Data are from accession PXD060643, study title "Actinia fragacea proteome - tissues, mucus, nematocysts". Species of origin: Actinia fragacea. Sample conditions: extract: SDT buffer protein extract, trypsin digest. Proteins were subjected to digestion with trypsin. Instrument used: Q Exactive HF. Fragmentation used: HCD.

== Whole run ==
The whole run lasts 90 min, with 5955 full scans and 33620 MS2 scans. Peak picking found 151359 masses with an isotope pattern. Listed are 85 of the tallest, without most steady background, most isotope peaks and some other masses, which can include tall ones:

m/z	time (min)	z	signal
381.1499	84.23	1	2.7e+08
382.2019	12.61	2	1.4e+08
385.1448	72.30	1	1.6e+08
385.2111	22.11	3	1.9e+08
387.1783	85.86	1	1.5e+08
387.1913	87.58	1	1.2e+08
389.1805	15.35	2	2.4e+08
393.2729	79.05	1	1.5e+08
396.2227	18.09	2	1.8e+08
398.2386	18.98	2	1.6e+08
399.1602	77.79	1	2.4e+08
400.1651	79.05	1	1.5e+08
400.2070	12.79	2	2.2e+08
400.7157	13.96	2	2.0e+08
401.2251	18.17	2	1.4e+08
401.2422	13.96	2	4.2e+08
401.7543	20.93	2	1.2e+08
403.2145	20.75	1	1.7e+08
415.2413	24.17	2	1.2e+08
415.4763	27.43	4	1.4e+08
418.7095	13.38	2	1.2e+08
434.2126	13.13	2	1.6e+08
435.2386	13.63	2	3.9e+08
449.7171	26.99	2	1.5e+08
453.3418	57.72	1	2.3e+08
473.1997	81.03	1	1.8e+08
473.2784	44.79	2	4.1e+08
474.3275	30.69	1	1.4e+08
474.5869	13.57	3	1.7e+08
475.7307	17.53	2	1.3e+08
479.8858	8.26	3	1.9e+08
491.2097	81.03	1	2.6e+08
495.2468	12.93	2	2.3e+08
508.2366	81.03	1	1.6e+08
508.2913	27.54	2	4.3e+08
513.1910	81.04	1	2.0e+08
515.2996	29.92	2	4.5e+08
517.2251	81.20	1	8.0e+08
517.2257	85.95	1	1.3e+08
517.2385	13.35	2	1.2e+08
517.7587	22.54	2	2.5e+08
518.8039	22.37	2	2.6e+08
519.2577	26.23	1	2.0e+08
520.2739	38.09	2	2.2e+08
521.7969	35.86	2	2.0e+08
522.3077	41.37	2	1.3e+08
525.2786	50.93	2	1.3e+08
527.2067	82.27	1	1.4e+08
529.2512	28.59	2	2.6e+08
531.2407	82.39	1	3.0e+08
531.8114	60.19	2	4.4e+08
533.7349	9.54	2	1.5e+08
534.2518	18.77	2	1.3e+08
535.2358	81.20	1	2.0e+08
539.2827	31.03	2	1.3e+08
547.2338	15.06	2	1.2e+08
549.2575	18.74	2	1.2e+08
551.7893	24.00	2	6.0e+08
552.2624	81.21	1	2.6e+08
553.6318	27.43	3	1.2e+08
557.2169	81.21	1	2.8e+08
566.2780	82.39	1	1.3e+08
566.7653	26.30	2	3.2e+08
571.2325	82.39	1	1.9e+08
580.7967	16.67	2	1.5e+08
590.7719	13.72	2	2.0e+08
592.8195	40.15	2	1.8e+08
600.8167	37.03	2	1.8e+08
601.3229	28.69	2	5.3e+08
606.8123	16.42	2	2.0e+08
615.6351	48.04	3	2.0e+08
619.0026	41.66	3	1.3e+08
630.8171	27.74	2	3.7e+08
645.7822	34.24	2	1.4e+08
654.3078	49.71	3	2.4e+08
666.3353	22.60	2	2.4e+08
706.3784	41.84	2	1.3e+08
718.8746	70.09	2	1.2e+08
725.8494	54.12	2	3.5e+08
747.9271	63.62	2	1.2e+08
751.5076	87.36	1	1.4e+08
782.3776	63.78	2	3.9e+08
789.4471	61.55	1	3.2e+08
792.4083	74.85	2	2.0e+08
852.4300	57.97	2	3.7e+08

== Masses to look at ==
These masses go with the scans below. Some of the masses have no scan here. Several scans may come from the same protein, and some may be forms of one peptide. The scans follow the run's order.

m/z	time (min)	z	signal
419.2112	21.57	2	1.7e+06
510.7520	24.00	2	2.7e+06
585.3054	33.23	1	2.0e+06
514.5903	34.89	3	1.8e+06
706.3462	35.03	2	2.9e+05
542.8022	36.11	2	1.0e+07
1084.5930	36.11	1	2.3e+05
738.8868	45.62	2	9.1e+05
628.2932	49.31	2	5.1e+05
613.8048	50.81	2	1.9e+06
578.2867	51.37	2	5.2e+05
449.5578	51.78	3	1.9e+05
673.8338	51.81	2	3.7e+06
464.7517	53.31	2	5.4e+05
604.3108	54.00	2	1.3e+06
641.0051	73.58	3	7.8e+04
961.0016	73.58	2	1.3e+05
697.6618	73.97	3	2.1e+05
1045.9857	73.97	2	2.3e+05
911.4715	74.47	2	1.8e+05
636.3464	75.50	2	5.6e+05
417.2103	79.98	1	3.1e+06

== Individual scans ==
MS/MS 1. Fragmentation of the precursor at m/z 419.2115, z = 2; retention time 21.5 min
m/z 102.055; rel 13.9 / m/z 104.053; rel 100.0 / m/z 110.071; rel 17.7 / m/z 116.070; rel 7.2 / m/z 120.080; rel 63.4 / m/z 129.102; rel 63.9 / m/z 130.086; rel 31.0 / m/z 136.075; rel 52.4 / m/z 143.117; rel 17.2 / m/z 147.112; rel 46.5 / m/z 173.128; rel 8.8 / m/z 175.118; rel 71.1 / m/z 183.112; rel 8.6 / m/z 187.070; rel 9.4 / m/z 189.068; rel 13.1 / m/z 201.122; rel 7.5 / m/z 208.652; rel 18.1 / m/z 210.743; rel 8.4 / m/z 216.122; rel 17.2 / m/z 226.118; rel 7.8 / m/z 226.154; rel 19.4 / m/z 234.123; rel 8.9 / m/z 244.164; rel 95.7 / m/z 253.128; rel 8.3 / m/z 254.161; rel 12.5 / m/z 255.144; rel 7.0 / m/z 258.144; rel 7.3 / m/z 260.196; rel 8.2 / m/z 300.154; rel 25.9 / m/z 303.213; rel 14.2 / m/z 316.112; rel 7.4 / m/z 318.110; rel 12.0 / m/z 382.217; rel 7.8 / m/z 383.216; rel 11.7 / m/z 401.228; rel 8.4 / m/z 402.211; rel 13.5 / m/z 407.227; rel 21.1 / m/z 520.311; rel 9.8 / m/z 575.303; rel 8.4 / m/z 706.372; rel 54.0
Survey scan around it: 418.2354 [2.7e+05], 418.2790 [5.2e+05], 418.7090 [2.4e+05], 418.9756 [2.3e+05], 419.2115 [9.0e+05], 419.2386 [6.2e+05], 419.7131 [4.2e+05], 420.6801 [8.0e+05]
Ion assignments: y1 +K (147.112); y2 +P (244.164); y3 +Y (407.227); y4 +I (520.311); y6 +GE (706.372); b2 +MG (189.068); b3 +E (318.110); y1-18 (129.102); y1-17 (130.086); y2-18 (226.154); int(GE) (187.070); int(GEI) (300.154); imm(E) (102.055); imm(M) (104.053); imm(Y) (136.075)
Likeliest peptide: MGEIYPK 0.99
Protein: Xaa-Pro dipeptidase (LOC116293104, A0A6P8HKP6, Actinia tenebrosa)

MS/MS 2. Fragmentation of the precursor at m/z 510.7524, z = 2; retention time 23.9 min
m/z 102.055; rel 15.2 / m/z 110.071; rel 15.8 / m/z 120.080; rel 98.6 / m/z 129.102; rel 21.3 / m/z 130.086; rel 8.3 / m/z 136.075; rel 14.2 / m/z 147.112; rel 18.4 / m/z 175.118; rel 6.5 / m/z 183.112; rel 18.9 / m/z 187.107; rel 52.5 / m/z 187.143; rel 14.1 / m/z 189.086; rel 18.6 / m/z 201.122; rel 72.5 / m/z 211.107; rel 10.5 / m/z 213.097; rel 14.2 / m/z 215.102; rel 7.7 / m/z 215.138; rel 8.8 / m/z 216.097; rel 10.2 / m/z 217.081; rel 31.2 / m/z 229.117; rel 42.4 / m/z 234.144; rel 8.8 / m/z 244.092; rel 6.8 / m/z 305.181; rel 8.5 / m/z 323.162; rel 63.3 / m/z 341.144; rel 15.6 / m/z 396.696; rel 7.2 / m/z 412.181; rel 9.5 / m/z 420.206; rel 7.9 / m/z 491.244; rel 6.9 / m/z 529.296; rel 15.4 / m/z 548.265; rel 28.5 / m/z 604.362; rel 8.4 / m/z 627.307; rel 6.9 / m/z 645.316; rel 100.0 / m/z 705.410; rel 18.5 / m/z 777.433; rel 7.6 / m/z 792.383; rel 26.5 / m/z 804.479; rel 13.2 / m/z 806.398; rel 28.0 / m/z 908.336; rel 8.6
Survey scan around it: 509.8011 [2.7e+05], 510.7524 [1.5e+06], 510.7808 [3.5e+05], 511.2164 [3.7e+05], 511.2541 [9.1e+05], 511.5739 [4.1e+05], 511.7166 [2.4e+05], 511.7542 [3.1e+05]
Ion assignments: y1 +K (147.112); y5 (529.296); y8 +GGY (806.398); b2 +DV (215.102); y1-18 (129.102); y1-17 (130.086); a2 (187.107); imm(E) (102.055); imm(Y) (136.075)
Likeliest peptide: DVGGYPEGVK 0.65
Protein: Xaa-Pro dipeptidase (LOC116293104, A0A6P8HKP6, Actinia tenebrosa), if the peptide is right

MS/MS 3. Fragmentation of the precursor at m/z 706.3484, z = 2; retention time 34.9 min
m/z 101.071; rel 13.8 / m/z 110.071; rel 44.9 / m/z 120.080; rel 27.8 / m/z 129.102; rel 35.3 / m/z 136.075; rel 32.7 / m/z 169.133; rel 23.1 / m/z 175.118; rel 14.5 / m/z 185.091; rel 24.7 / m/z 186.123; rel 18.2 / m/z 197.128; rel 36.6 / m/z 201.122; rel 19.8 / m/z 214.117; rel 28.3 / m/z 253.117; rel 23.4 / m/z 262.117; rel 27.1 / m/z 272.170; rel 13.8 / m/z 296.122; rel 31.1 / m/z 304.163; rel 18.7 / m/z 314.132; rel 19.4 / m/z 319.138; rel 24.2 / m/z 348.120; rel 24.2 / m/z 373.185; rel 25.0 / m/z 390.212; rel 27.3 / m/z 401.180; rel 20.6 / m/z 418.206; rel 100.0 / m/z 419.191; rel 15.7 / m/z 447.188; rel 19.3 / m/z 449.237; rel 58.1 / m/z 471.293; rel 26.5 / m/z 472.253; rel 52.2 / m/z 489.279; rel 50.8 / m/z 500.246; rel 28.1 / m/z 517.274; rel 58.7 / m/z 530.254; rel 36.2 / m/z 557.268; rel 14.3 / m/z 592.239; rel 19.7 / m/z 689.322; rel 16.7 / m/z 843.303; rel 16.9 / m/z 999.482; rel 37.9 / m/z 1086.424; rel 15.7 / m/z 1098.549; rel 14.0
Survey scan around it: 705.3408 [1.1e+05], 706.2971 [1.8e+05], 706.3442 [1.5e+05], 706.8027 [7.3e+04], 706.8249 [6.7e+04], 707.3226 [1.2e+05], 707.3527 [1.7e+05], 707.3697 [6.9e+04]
Ion assignments: y4 (471.293); y8 (999.482); y8^2 (500.246); y9 +V (1098.549); b3 +DPT (314.132); y1-18 (129.102); b3-18 (296.122); a2 (185.091); imm(H) (110.071); imm(F) (120.080)
Likeliest peptide: DPTVFDEHPNLK 0.40
Protein: glutathione transferase (LOC116306842, A0A6P8IZ88, Actinia tenebrosa), if the peptide is right

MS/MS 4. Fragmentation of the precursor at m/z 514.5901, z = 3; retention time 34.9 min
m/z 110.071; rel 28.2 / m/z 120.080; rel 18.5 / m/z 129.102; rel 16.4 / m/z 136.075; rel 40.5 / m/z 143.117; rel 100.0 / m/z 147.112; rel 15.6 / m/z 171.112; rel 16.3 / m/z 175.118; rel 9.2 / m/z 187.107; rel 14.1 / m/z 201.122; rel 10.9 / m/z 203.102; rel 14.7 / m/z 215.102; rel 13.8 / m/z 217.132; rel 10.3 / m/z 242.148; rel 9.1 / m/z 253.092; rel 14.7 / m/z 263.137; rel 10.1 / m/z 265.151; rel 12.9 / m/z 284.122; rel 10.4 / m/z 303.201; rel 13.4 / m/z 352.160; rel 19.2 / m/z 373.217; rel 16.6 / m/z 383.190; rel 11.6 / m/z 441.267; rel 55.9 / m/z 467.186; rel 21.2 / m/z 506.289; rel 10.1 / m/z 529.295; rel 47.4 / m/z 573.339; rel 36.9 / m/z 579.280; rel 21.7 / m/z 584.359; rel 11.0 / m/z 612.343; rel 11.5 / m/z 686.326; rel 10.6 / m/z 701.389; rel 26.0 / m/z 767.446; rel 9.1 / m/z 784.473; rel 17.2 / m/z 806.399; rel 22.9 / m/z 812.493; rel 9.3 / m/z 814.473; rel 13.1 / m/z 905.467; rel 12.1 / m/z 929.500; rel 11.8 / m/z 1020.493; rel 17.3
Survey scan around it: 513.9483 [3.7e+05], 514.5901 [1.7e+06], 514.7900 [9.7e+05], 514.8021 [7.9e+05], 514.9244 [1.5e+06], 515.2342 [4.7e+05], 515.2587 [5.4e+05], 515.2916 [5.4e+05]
Ion assignments: y1 +K (147.112); y3 +GV (303.201); y5 +PE (529.295); y5^2 (265.151); y8 +GGY (806.399); y9 +V (905.467); y10 +D (1020.493); y11^2 +H (579.280); y13^2 +DV (686.326); b2 +GI (171.112); y1-18 (129.102); a2 (143.117); int(DV-28) (187.107); int(DV) (215.102); int(HD) (253.092); int(PEG) (284.122); int(DVH) (352.160); int(PEGV) (383.190); int(DVHD) (467.186); imm(H) (110.071); imm(Y) (136.075)
Likeliest peptide: GIDVHDVGGYPEGVK 0.99
Protein: Xaa-Pro dipeptidase (LOC116293104, A0A6P8HKP6, Actinia tenebrosa)

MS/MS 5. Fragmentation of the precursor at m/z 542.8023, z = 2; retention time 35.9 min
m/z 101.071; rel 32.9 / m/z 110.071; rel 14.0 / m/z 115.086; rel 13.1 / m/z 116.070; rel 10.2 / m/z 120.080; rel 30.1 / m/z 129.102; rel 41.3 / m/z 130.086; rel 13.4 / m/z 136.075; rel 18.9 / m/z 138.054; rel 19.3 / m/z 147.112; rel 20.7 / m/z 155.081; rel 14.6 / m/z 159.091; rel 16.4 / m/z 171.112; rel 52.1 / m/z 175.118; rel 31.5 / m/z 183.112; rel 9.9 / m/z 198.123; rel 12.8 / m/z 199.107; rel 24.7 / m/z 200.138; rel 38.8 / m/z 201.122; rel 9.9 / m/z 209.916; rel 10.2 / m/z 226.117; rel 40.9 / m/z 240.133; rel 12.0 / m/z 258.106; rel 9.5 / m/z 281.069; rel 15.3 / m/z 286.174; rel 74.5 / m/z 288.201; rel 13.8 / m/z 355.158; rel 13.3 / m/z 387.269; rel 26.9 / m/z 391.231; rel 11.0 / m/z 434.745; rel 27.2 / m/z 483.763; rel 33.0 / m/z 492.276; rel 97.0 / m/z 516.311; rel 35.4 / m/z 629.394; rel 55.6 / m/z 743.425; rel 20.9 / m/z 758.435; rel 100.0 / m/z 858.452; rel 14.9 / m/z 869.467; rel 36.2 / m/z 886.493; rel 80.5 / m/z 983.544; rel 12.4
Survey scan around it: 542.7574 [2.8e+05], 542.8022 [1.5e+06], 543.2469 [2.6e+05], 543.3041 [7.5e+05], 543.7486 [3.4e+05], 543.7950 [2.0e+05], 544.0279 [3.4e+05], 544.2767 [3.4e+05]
Ion assignments: y1 +R (175.118); y2 +L (288.201); y3 +V (387.269); y4 +E (516.311); y5 +L (629.394); y6 +E (758.435); y7 +Q (886.493); y8 +P (983.544); y8^2 (492.276); b2 +TP (199.107); y7-17 (869.467); y7-18^2 (434.745); y8-17^2 (483.763); a2 (171.112); int(PQ-28) (198.123); int(PQ) (226.117); int(QE) (258.106); int(PQE) (355.158); imm(Q) (101.071)
Likeliest peptide: TPQELEVLR 0.99
Protein: Xaa-Pro dipeptidase (LOC116293104, A0A6P8HKP6, Actinia tenebrosa)

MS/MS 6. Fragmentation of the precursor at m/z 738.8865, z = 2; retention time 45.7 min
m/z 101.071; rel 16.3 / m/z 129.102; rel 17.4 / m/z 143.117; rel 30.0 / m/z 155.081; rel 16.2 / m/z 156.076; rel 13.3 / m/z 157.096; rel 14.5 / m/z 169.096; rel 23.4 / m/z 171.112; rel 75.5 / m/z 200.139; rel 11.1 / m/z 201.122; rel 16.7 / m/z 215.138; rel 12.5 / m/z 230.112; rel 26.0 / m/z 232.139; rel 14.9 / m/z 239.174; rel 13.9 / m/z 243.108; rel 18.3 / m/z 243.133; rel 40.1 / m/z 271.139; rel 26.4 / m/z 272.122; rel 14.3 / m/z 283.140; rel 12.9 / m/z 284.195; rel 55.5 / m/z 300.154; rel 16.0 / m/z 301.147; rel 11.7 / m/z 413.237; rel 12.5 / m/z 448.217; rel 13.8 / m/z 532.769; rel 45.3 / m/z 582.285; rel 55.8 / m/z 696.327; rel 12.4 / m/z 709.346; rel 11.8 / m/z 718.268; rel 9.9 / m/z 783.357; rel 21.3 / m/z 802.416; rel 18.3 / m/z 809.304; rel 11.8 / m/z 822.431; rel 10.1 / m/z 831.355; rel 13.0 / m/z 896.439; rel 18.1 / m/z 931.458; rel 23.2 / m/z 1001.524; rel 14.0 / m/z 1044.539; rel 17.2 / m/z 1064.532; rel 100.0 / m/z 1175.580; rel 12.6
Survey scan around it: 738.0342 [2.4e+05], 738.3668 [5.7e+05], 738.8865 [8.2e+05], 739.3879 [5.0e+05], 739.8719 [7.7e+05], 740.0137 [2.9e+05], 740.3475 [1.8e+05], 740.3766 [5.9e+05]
Ion assignments: y1 +H (156.076); y2 +S (243.108); y5 +PEI (582.285); y6 +N (696.327); y7 +S (783.357); y8 +L (896.439); y10 +PA (1064.532); y10^2 (532.769); b2 +AV (171.112); b3 +L (284.195); b4 +E (413.237); a2 (143.117); int(PA) (169.096); int(LS) (201.122); int(LE-28) (215.138); int(LE) (243.133)
Likeliest peptide: AVLEPALSNPEISH 0.99
Protein: Xaa-Pro dipeptidase (LOC116293104, A0A6P8HKP6, Actinia tenebrosa)

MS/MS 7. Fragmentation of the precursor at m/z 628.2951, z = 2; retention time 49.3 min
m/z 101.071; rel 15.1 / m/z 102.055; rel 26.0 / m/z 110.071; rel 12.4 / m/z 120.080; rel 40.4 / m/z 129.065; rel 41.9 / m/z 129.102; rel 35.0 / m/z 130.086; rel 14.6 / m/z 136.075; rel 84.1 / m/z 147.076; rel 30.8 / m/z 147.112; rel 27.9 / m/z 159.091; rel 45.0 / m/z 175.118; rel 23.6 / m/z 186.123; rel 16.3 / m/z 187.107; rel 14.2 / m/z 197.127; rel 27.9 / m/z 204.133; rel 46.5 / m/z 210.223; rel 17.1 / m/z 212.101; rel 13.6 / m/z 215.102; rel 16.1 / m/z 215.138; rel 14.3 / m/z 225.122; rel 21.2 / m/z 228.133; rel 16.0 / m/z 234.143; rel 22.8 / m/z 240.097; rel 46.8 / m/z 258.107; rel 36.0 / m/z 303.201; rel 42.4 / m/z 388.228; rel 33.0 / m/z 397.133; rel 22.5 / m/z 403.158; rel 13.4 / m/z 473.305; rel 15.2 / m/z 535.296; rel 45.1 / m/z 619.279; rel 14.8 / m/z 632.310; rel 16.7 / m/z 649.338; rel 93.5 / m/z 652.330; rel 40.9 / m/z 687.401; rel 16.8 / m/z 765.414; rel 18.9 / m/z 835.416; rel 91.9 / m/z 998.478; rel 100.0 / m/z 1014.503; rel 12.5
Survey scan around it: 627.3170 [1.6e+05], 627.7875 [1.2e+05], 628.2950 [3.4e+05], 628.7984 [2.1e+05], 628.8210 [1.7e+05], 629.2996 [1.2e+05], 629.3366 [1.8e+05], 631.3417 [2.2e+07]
Ion assignments: y1 +R (175.118); y4 +GGV (388.228); y5 +F (535.296); y6 +N (649.338); y7 +W (835.416); y8 +Y (998.478); b2 +EQ (258.107); y6-17 (632.310); b2-18 (240.097); b3-18 (403.158); a1 (102.055); imm(Q) (101.071); imm(F) (120.080); imm(Y) (136.075); imm(W) (159.091)
Likeliest peptide: EQYWNFGGVR 0.99
Protein: Xaa-Pro dipeptidase (LOC116293104, A0A6P8HKP6, Actinia tenebrosa)

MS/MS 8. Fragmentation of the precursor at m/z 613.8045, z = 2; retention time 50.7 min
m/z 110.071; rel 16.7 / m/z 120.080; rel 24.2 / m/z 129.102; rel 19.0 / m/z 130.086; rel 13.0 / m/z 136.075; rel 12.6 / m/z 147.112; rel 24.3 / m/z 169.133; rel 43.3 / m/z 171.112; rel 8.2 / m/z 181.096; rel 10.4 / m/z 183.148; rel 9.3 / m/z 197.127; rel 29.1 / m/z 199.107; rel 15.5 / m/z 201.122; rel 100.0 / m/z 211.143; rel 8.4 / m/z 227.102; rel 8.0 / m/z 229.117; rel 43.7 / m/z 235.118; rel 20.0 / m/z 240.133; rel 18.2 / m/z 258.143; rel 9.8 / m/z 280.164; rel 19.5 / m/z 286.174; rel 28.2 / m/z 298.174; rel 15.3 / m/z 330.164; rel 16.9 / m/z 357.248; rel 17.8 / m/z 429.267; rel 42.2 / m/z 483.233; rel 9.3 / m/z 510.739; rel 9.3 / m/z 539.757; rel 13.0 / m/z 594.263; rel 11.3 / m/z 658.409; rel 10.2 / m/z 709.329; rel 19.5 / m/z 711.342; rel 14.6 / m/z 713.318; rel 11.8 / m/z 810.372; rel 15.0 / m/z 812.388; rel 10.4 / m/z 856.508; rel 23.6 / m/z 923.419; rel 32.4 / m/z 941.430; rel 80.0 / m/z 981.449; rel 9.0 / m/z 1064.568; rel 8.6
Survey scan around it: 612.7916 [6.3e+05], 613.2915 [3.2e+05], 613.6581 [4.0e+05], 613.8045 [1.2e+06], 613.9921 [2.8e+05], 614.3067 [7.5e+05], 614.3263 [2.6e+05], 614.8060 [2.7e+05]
Ion assignments: y3 +PVA (286.174); b2 +DL (229.117); b3 +T (330.164); b6 +PHF (711.342); b7 +T (812.388); b8 +E (941.430); y2-18 (171.112); b8-18 (923.419); b9-18^2 (510.739); a2 (201.122); int(PV-28) (169.133); int(TP-18) (181.096); int(PV) (197.127); int(TP) (199.107); int(EP) (227.102); int(PH) (235.118); int(TPHF) (483.233); int(PHFTEP) (709.329); imm(H) (110.071); imm(F) (120.080)
Likeliest peptide: DLTPHFTEPVA 0.99
Protein: Xaa-Pro dipeptidase (LOC116293104, A0A6P8HKP6, Actinia tenebrosa)

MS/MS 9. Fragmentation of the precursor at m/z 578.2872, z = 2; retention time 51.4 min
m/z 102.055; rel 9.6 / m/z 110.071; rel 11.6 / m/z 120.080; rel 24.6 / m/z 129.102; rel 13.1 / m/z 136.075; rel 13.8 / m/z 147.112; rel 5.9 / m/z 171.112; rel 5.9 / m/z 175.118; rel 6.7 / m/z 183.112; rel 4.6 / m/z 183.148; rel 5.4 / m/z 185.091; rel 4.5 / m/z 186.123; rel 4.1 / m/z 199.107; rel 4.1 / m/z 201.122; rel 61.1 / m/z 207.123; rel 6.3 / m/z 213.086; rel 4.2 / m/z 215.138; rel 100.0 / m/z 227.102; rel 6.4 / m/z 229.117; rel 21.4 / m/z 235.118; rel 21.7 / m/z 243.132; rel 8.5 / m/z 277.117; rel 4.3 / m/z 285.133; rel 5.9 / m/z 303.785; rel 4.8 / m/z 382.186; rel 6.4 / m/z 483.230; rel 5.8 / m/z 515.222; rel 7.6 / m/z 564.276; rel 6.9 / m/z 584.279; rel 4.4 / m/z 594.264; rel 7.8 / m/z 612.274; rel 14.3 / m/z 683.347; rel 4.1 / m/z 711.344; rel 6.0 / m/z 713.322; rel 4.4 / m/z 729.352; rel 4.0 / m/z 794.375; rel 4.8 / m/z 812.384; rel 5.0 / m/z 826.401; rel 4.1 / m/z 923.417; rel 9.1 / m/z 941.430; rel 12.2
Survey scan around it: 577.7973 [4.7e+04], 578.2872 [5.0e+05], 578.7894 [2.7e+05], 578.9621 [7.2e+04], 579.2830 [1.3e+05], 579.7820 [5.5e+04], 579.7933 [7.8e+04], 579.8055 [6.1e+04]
Compared with scan 8, this peptide measures about 71.03 Da lighter. The peaks in common include scan 8's b2, b6, b7 and b8. Shifted by that mass: scan 8's y3 to 215.138 (y2 here).
Ion assignments: y2 +PV (215.138); y6 (729.352); y7 +P (826.401); b2 +DL (229.117); b5 +TPH (564.276); b6 +F (711.344); b7 +T (812.384); b8 +E (941.430); b7-18 (794.375); b8-18 (923.417); a2 (201.122); a6 (683.347); int(TP-28) (171.112); int(TP) (199.107); int(PH-28) (207.123); int(EP) (227.102); int(PH) (235.118); int(HF) (285.133); int(PHF) (382.186); int(TPHF) (483.230); int(HFTE) (515.222); int(PHFTE) (612.274); imm(E) (102.055); imm(H) (110.071); imm(F) (120.080)
Likeliest peptide: DLTPHFTEPV 0.99
Protein: Xaa-Pro dipeptidase (LOC116293104, A0A6P8HKP6, Actinia tenebrosa)

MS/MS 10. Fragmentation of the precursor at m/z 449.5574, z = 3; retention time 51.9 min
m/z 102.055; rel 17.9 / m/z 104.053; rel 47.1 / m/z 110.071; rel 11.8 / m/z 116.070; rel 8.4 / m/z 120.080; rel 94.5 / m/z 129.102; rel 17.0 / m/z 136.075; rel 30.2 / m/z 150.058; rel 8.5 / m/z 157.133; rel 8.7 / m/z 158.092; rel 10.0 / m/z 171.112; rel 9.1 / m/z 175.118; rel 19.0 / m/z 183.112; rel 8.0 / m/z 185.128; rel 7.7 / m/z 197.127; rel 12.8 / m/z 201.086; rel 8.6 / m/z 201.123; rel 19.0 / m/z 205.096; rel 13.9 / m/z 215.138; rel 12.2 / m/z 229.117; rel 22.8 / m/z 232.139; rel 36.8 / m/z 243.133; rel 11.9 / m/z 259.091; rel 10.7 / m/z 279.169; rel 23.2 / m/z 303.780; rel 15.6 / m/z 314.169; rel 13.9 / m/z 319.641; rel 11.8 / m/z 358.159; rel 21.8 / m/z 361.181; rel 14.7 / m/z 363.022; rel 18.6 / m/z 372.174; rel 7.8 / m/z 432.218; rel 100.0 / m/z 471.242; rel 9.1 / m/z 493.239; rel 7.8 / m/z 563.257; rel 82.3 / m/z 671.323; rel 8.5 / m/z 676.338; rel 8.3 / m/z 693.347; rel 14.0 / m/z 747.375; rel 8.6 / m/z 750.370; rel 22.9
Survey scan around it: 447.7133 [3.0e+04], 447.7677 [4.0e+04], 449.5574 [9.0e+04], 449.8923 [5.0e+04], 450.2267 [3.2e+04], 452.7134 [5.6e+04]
Ion assignments: y1 +R (175.118); y2 +G (232.139); y3 +E (361.181); y4 +A (432.218); y5 +M (563.257); y6 +L (676.338); y7 +A (747.375); b2 +VE (229.117); b3 +E (358.159); b4 +I (471.242); b6 +EA (671.323); y1-17 (158.092); a2 (201.123); int(AL-28) (157.133); int(AL) (185.128); int(EA) (201.086); int(EI-28) (215.138); int(EI) (243.133); int(EE) (259.091); int(IEA) (314.169); int(EEI) (372.174); imm(E) (102.055); imm(M) (104.053)
Likeliest peptide: VEEIEALMAEGR 0.99
Protein: Xaa-Pro dipeptidase (LOC116293104, A0A6P8HKP6, Actinia tenebrosa)

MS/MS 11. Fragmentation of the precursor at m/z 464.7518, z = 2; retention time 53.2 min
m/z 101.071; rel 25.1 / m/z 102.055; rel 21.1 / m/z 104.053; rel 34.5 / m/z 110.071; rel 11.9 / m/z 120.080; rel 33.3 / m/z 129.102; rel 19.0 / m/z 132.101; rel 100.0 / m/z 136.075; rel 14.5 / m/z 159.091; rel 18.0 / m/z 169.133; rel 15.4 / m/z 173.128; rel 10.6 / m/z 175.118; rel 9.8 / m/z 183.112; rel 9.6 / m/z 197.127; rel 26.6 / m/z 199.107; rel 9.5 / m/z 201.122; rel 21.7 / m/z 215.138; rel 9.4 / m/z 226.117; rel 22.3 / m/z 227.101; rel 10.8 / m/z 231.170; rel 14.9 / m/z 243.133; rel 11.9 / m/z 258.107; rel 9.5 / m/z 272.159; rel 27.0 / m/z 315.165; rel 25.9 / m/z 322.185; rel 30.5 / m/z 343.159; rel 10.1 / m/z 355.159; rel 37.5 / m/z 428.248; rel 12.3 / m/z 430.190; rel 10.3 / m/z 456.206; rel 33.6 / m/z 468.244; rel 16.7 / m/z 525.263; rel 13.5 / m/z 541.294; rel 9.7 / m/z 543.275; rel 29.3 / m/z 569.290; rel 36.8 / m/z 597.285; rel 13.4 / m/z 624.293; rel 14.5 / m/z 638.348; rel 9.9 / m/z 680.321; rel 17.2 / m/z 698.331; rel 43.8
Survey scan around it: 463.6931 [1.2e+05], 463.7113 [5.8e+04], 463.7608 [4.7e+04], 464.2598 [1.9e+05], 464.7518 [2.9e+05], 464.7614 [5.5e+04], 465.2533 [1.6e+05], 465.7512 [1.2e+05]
Against scan 5, the neutral mass is about 156.10 Da lighter. Recurring here: that scan's b2. Shifted by that mass: scan 5's y2 to 132.101 (y1 here), y3 to 231.170 (y2 here).
Ion assignments: y1 +L (132.101); y2 +V (231.170); b2 +TP (199.107); b4 +QE (456.206); b5 +L (569.290); b6 +E (698.331); b6-18 (680.321); a5 (541.294); int(PQE) (355.159); int(PQEL) (468.244); int(PQELE) (597.285); imm(Q) (101.071); imm(E) (102.055)
Likeliest peptide: TPQELEVL 0.98
Protein: Xaa-Pro dipeptidase (LOC116293104, A0A6P8HKP6, Actinia tenebrosa)

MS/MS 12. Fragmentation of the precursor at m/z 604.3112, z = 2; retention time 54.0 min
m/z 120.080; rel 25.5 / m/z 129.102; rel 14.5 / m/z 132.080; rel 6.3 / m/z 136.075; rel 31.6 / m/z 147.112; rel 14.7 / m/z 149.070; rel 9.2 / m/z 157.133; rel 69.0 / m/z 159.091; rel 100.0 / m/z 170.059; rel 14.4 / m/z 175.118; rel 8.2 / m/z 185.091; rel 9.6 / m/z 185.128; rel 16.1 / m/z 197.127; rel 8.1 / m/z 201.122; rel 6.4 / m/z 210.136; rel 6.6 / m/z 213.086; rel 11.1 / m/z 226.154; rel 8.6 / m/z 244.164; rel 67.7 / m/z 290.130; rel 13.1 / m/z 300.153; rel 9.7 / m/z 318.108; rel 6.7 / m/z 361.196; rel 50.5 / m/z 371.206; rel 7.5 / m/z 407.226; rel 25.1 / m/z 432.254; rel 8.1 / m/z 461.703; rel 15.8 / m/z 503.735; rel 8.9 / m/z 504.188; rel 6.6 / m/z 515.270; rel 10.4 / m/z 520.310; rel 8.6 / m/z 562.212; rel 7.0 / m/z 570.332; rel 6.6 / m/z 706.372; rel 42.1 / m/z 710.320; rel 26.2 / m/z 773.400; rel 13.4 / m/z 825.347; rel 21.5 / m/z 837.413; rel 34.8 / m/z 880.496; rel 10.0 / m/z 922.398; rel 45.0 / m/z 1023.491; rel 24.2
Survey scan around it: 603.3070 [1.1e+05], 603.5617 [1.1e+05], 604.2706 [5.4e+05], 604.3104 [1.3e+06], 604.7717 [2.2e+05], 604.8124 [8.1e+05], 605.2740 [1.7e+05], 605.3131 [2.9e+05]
Compared with scan 1, this peptide measures about 370.20 Da heavier. Recurring here: scan 1's y1, y2, y3, y4 and y6.
Ion assignments: y1 +K (147.112); y2 +P (244.164); y3 +Y (407.226); y4 +I (520.310); y6 +GE (706.372); y7 +M (837.413); y8 +W (1023.491); b2 +AI (185.128); b3 +W (371.206); y1-18 (129.102); y2-18 (226.154); y8-17^2 (503.735); a2 (157.133); int(GEI) (300.153); int(MGE) (318.108); int(WMGE) (504.188); imm(Y) (136.075); imm(W) (159.091)
Likeliest peptide: AIWMGEIYPK 0.99
Protein: Xaa-Pro dipeptidase (LOC116293104, A0A6P8HKP6, Actinia tenebrosa)

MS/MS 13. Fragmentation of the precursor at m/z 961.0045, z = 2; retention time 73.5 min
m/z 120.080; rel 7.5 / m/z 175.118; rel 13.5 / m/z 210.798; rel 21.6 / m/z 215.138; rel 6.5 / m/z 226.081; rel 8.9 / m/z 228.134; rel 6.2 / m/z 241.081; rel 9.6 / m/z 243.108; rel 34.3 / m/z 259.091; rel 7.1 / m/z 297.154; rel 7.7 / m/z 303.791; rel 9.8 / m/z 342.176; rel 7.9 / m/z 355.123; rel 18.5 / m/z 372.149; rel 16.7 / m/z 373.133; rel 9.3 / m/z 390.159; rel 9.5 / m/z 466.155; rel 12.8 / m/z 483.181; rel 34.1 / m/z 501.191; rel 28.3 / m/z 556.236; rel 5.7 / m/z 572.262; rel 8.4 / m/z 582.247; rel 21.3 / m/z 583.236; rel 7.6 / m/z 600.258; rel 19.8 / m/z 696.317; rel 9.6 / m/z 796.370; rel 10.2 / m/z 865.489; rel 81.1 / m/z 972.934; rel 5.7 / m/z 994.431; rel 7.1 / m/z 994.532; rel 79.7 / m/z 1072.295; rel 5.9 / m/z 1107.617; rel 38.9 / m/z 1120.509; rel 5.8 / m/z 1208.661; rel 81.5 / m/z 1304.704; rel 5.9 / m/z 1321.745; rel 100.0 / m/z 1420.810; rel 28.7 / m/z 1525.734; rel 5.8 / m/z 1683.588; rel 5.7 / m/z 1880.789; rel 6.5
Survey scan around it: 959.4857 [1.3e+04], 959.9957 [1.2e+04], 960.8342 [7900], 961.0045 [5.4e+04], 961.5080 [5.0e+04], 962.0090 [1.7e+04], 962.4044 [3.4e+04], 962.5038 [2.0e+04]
Ion assignments: y1 +R (175.118); y7 (865.489); y8 +E (994.532); y9 +I (1107.617); y10 +T (1208.661); y11 +L (1321.745); y12 +V (1420.810); b2 +EE (259.091); b3 +N (373.133); b4 +Q (501.191); b5 +V (600.258); b2-18 (241.081); b3-18 (355.123); b4-18 (483.181); b5-18 (582.247); b5-17 (583.236); b6-17 (696.317); a5 (572.262); int(LT) (215.138); int(QV) (228.134); int(NQ) (243.108); int(NQV) (342.176); int(ENQ) (372.149); imm(F) (120.080)
Likeliest peptide: EENQVLTIEPGIYFIR 0.99
Protein: Xaa-Pro dipeptidase (LOC116293104, A0A6P8HKP6, Actinia tenebrosa)

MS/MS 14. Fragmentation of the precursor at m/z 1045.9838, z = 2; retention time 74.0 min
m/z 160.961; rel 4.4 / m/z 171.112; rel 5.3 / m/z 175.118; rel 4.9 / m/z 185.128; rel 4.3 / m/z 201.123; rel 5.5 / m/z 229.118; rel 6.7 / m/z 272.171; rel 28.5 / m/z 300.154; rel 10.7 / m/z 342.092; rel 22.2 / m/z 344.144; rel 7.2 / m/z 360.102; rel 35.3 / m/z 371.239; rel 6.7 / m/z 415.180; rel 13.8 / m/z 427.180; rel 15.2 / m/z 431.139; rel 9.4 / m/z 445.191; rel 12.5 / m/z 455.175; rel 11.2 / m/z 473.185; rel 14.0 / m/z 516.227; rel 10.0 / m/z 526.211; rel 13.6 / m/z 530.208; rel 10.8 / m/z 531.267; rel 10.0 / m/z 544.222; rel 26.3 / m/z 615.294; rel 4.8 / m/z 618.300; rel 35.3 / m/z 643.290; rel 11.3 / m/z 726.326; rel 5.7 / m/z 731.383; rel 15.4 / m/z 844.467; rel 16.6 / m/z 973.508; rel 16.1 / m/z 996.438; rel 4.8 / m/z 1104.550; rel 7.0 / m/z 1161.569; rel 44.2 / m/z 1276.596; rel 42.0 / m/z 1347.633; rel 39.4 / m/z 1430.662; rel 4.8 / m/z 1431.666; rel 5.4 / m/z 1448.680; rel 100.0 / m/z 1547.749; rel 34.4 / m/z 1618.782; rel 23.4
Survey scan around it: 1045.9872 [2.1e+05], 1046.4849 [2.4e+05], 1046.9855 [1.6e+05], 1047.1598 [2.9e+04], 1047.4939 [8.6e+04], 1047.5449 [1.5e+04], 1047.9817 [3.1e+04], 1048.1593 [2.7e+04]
Ion assignments: y1 +R (175.118); y2 +P (272.171); y3 +V (371.239); y4 +C(+57.02) (531.267); y5 +S (618.300); y6 +L (731.383); y7 +L (844.467); y8 +E (973.508); y9 +M (1104.550); y10 +G (1161.569); y11 +D (1276.596); y12 +A (1347.633); y13 +T (1448.680); y14 +V (1547.749); y15 +A (1618.782); b3 +EDD (360.102); b4 +I (473.185); b5 +A (544.222); b6 +V (643.290); y13-18 (1430.662); y13-17 (1431.666); b3-18 (342.092); b4-18 (455.175); b5-18 (526.211); b7-18 (726.326); a4 (445.191); a5 (516.227); a6 (615.294); int(AV) (171.112); int(IA) (185.128); int(VT) (201.123); int(DI) (229.118); int(DIA) (300.154); int(DDI) (344.144); int(DDIA) (415.180)
Likeliest peptide: EDDIAVTADGMELLSC(+57.02)VPR 0.99
Protein: Xaa-Pro dipeptidase (LOC116293104, A0A6P8HKP6, Actinia tenebrosa)

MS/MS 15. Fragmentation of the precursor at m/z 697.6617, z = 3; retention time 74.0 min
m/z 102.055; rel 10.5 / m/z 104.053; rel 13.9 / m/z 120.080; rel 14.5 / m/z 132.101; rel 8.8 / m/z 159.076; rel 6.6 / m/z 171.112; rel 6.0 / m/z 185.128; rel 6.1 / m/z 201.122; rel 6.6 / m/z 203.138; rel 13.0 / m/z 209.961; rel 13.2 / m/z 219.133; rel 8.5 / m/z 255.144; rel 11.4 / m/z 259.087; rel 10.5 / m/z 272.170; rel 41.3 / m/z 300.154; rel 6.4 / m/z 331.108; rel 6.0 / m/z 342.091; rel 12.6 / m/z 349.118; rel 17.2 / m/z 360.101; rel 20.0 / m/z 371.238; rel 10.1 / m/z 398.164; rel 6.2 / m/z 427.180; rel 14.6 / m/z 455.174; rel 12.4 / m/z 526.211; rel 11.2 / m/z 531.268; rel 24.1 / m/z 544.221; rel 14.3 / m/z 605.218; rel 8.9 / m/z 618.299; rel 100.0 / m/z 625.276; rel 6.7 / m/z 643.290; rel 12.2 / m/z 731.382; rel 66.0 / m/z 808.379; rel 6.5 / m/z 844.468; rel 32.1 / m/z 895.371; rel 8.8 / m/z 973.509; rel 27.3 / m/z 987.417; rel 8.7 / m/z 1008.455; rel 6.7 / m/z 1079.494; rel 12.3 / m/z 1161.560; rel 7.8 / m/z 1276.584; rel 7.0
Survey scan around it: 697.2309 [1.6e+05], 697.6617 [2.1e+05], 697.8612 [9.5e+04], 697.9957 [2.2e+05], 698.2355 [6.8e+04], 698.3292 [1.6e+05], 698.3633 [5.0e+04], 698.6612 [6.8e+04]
The same neutral mass as scan 14, at another charge and at about the same time. The peaks in common include that scan's y3, y4, y5, y6, y7, y8, y10 and y11.
Ion assignments: y2 +PR (272.170); y3 +V (371.238); y4 +C(+57.02) (531.268); y5 +S (618.299); y6 +L (731.382); y7 +L (844.468); y8 +E (973.509); y10 +GM (1161.560); y11 +D (1276.584); b3 +EDD (360.101); b5 +IA (544.221); b6 +V (643.290); b10 (987.417); y2-17 (255.144); b3-18 (342.091); b4-18 (455.174); b5-18 (526.211); b6-18 (625.276); a1 (102.055); int(AV) (171.112); int(IA) (185.128); int(VT) (201.122); int(DIA) (300.154); imm(M) (104.053)
Likeliest peptide: EDDIAVTADGMELLSC(+57.02)VPR 0.99
Protein: Xaa-Pro dipeptidase (LOC116293104, A0A6P8HKP6, Actinia tenebrosa)

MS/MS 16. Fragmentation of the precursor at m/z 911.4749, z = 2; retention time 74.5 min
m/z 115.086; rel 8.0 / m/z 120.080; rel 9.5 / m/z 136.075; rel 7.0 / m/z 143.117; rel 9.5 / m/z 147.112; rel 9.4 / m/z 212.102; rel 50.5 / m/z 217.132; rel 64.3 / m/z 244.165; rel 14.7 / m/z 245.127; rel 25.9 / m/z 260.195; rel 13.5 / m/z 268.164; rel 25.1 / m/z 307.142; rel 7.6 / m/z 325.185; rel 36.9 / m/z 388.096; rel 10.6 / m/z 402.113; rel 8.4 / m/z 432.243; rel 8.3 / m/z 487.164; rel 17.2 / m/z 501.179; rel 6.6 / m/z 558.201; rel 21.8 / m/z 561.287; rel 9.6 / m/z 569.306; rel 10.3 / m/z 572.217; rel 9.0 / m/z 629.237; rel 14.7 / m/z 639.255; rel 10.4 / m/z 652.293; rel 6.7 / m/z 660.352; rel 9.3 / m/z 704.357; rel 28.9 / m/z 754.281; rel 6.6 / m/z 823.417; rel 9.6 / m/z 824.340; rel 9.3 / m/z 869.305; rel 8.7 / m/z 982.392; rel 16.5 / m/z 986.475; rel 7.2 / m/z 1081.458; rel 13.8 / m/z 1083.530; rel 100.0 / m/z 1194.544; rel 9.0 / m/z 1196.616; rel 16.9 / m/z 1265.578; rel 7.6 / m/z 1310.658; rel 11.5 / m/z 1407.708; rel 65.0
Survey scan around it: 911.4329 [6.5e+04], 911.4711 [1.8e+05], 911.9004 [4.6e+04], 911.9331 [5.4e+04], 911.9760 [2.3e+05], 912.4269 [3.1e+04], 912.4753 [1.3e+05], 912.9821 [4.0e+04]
Ion assignments: y1 +K (147.112); y2 +L (260.195); y4 +GD (432.243); y5 +E (561.287); y6 +V (660.352); y7 +Y (823.417); y8 +Y (986.475); y9 +P (1083.530); y10 +L (1196.616); y11 +N (1310.658); y12 +P (1407.708); y12^2 (704.357); b3 +GLP (268.164); a2 (143.117); int(PN) (212.102); int(PF-28) (217.132); int(PF) (245.127); int(PNL) (325.185); int(PFPNL) (569.306); int(PYYVE) (652.293); imm(F) (120.080); imm(Y) (136.075)
Likeliest peptide: GLPFPNLPYYVEGDLK 0.99
Protein: glutathione transferase (LOC116306842, A0A6P8IZ88, Actinia tenebrosa)

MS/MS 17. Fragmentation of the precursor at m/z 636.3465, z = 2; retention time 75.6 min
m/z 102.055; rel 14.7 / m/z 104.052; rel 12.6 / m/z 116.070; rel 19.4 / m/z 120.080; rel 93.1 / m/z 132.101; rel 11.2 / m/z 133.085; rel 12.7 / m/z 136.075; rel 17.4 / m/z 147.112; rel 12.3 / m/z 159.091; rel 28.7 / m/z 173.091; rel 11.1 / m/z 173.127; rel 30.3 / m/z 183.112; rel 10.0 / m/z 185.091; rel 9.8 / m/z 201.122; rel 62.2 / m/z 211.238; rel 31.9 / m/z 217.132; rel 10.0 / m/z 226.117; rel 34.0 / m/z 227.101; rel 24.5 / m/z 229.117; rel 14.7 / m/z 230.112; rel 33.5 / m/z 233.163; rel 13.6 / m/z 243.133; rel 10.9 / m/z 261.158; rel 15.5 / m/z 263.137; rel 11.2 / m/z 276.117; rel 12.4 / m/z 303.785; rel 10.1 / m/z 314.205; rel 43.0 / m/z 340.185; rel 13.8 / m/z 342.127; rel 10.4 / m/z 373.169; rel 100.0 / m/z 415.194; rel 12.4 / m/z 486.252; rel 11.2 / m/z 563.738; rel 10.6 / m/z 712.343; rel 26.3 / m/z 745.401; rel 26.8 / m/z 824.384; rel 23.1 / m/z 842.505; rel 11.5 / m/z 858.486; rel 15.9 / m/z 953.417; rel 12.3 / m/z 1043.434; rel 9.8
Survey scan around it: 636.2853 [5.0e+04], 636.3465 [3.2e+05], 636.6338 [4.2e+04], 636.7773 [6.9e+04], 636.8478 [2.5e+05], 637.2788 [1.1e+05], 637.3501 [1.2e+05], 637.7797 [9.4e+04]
Ion assignments: y2 +QE (276.117); y3 +P (373.169); y4 +L (486.252); y6 +PE (712.343); b2 +SI (201.122); b3 +L (314.205); b2-18 (183.112); a2 (173.127); int(PQ) (226.117); int(PE) (227.101); int(LF-28) (233.163); int(EL) (243.133); int(LF) (261.158); int(PEL) (340.185); imm(E) (102.055); imm(F) (120.080)
Likeliest peptide: SILFVPELPQE 0.99
Protein: Xaa-Pro dipeptidase (LOC116293104, A0A6P8HKP6, Actinia tenebrosa)

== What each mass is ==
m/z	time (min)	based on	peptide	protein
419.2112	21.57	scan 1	MGEIYPK	Xaa-Pro dipeptidase (A0A6P8HKP6)
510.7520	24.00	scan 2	DVGGYPEGVK (uncertain)	Xaa-Pro dipeptidase (A0A6P8HKP6), if the peptide is right
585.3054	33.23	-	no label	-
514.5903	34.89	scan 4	GIDVHDVGGYPEGVK	Xaa-Pro dipeptidase (A0A6P8HKP6)
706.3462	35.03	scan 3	DPTVFDEHPNLK (only a guess)	glutathione transferase (A0A6P8IZ88), if the peptide is right
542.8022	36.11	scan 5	TPQELEVLR	Xaa-Pro dipeptidase (A0A6P8HKP6)
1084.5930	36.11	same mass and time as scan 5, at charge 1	TPQELEVLR	Xaa-Pro dipeptidase (A0A6P8HKP6)
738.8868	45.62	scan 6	AVLEPALSNPEISH	Xaa-Pro dipeptidase (A0A6P8HKP6)
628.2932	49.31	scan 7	EQYWNFGGVR	Xaa-Pro dipeptidase (A0A6P8HKP6)
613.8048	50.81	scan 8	DLTPHFTEPVA	Xaa-Pro dipeptidase (A0A6P8HKP6)
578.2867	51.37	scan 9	DLTPHFTEPV	Xaa-Pro dipeptidase (A0A6P8HKP6)
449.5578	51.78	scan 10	VEEIEALMAEGR	Xaa-Pro dipeptidase (A0A6P8HKP6)
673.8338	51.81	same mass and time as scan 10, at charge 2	VEEIEALMAEGR	Xaa-Pro dipeptidase (A0A6P8HKP6)
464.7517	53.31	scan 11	TPQELEVL	Xaa-Pro dipeptidase (A0A6P8HKP6)
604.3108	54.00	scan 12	AIWMGEIYPK	Xaa-Pro dipeptidase (A0A6P8HKP6)
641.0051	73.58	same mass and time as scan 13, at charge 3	EENQVLTIEPGIYFIR	Xaa-Pro dipeptidase (A0A6P8HKP6)
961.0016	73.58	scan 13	EENQVLTIEPGIYFIR	Xaa-Pro dipeptidase (A0A6P8HKP6)
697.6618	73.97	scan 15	EDDIAVTADGMELLSC(+57.02)VPR	Xaa-Pro dipeptidase (A0A6P8HKP6)
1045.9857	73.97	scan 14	EDDIAVTADGMELLSC(+57.02)VPR	Xaa-Pro dipeptidase (A0A6P8HKP6)
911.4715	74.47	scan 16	GLPFPNLPYYVEGDLK	glutathione transferase (A0A6P8IZ88)
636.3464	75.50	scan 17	SILFVPELPQE	Xaa-Pro dipeptidase (A0A6P8HKP6)
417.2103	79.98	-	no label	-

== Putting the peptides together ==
- Scans 1, 4, 5, 6, 7, 8, 9, 10, 11, 12, 13, 14, 15 and 17: 13 peptides of Xaa-Pro dipeptidase (LOC116293104, A0A6P8HKP6, Actinia tenebrosa). These scans cover residues 92-102, 104-113, 187-195, 372-386, 403-432, 440-449, 451-469 and 471-493 of its 495 residues. Scan 2 may belong here too.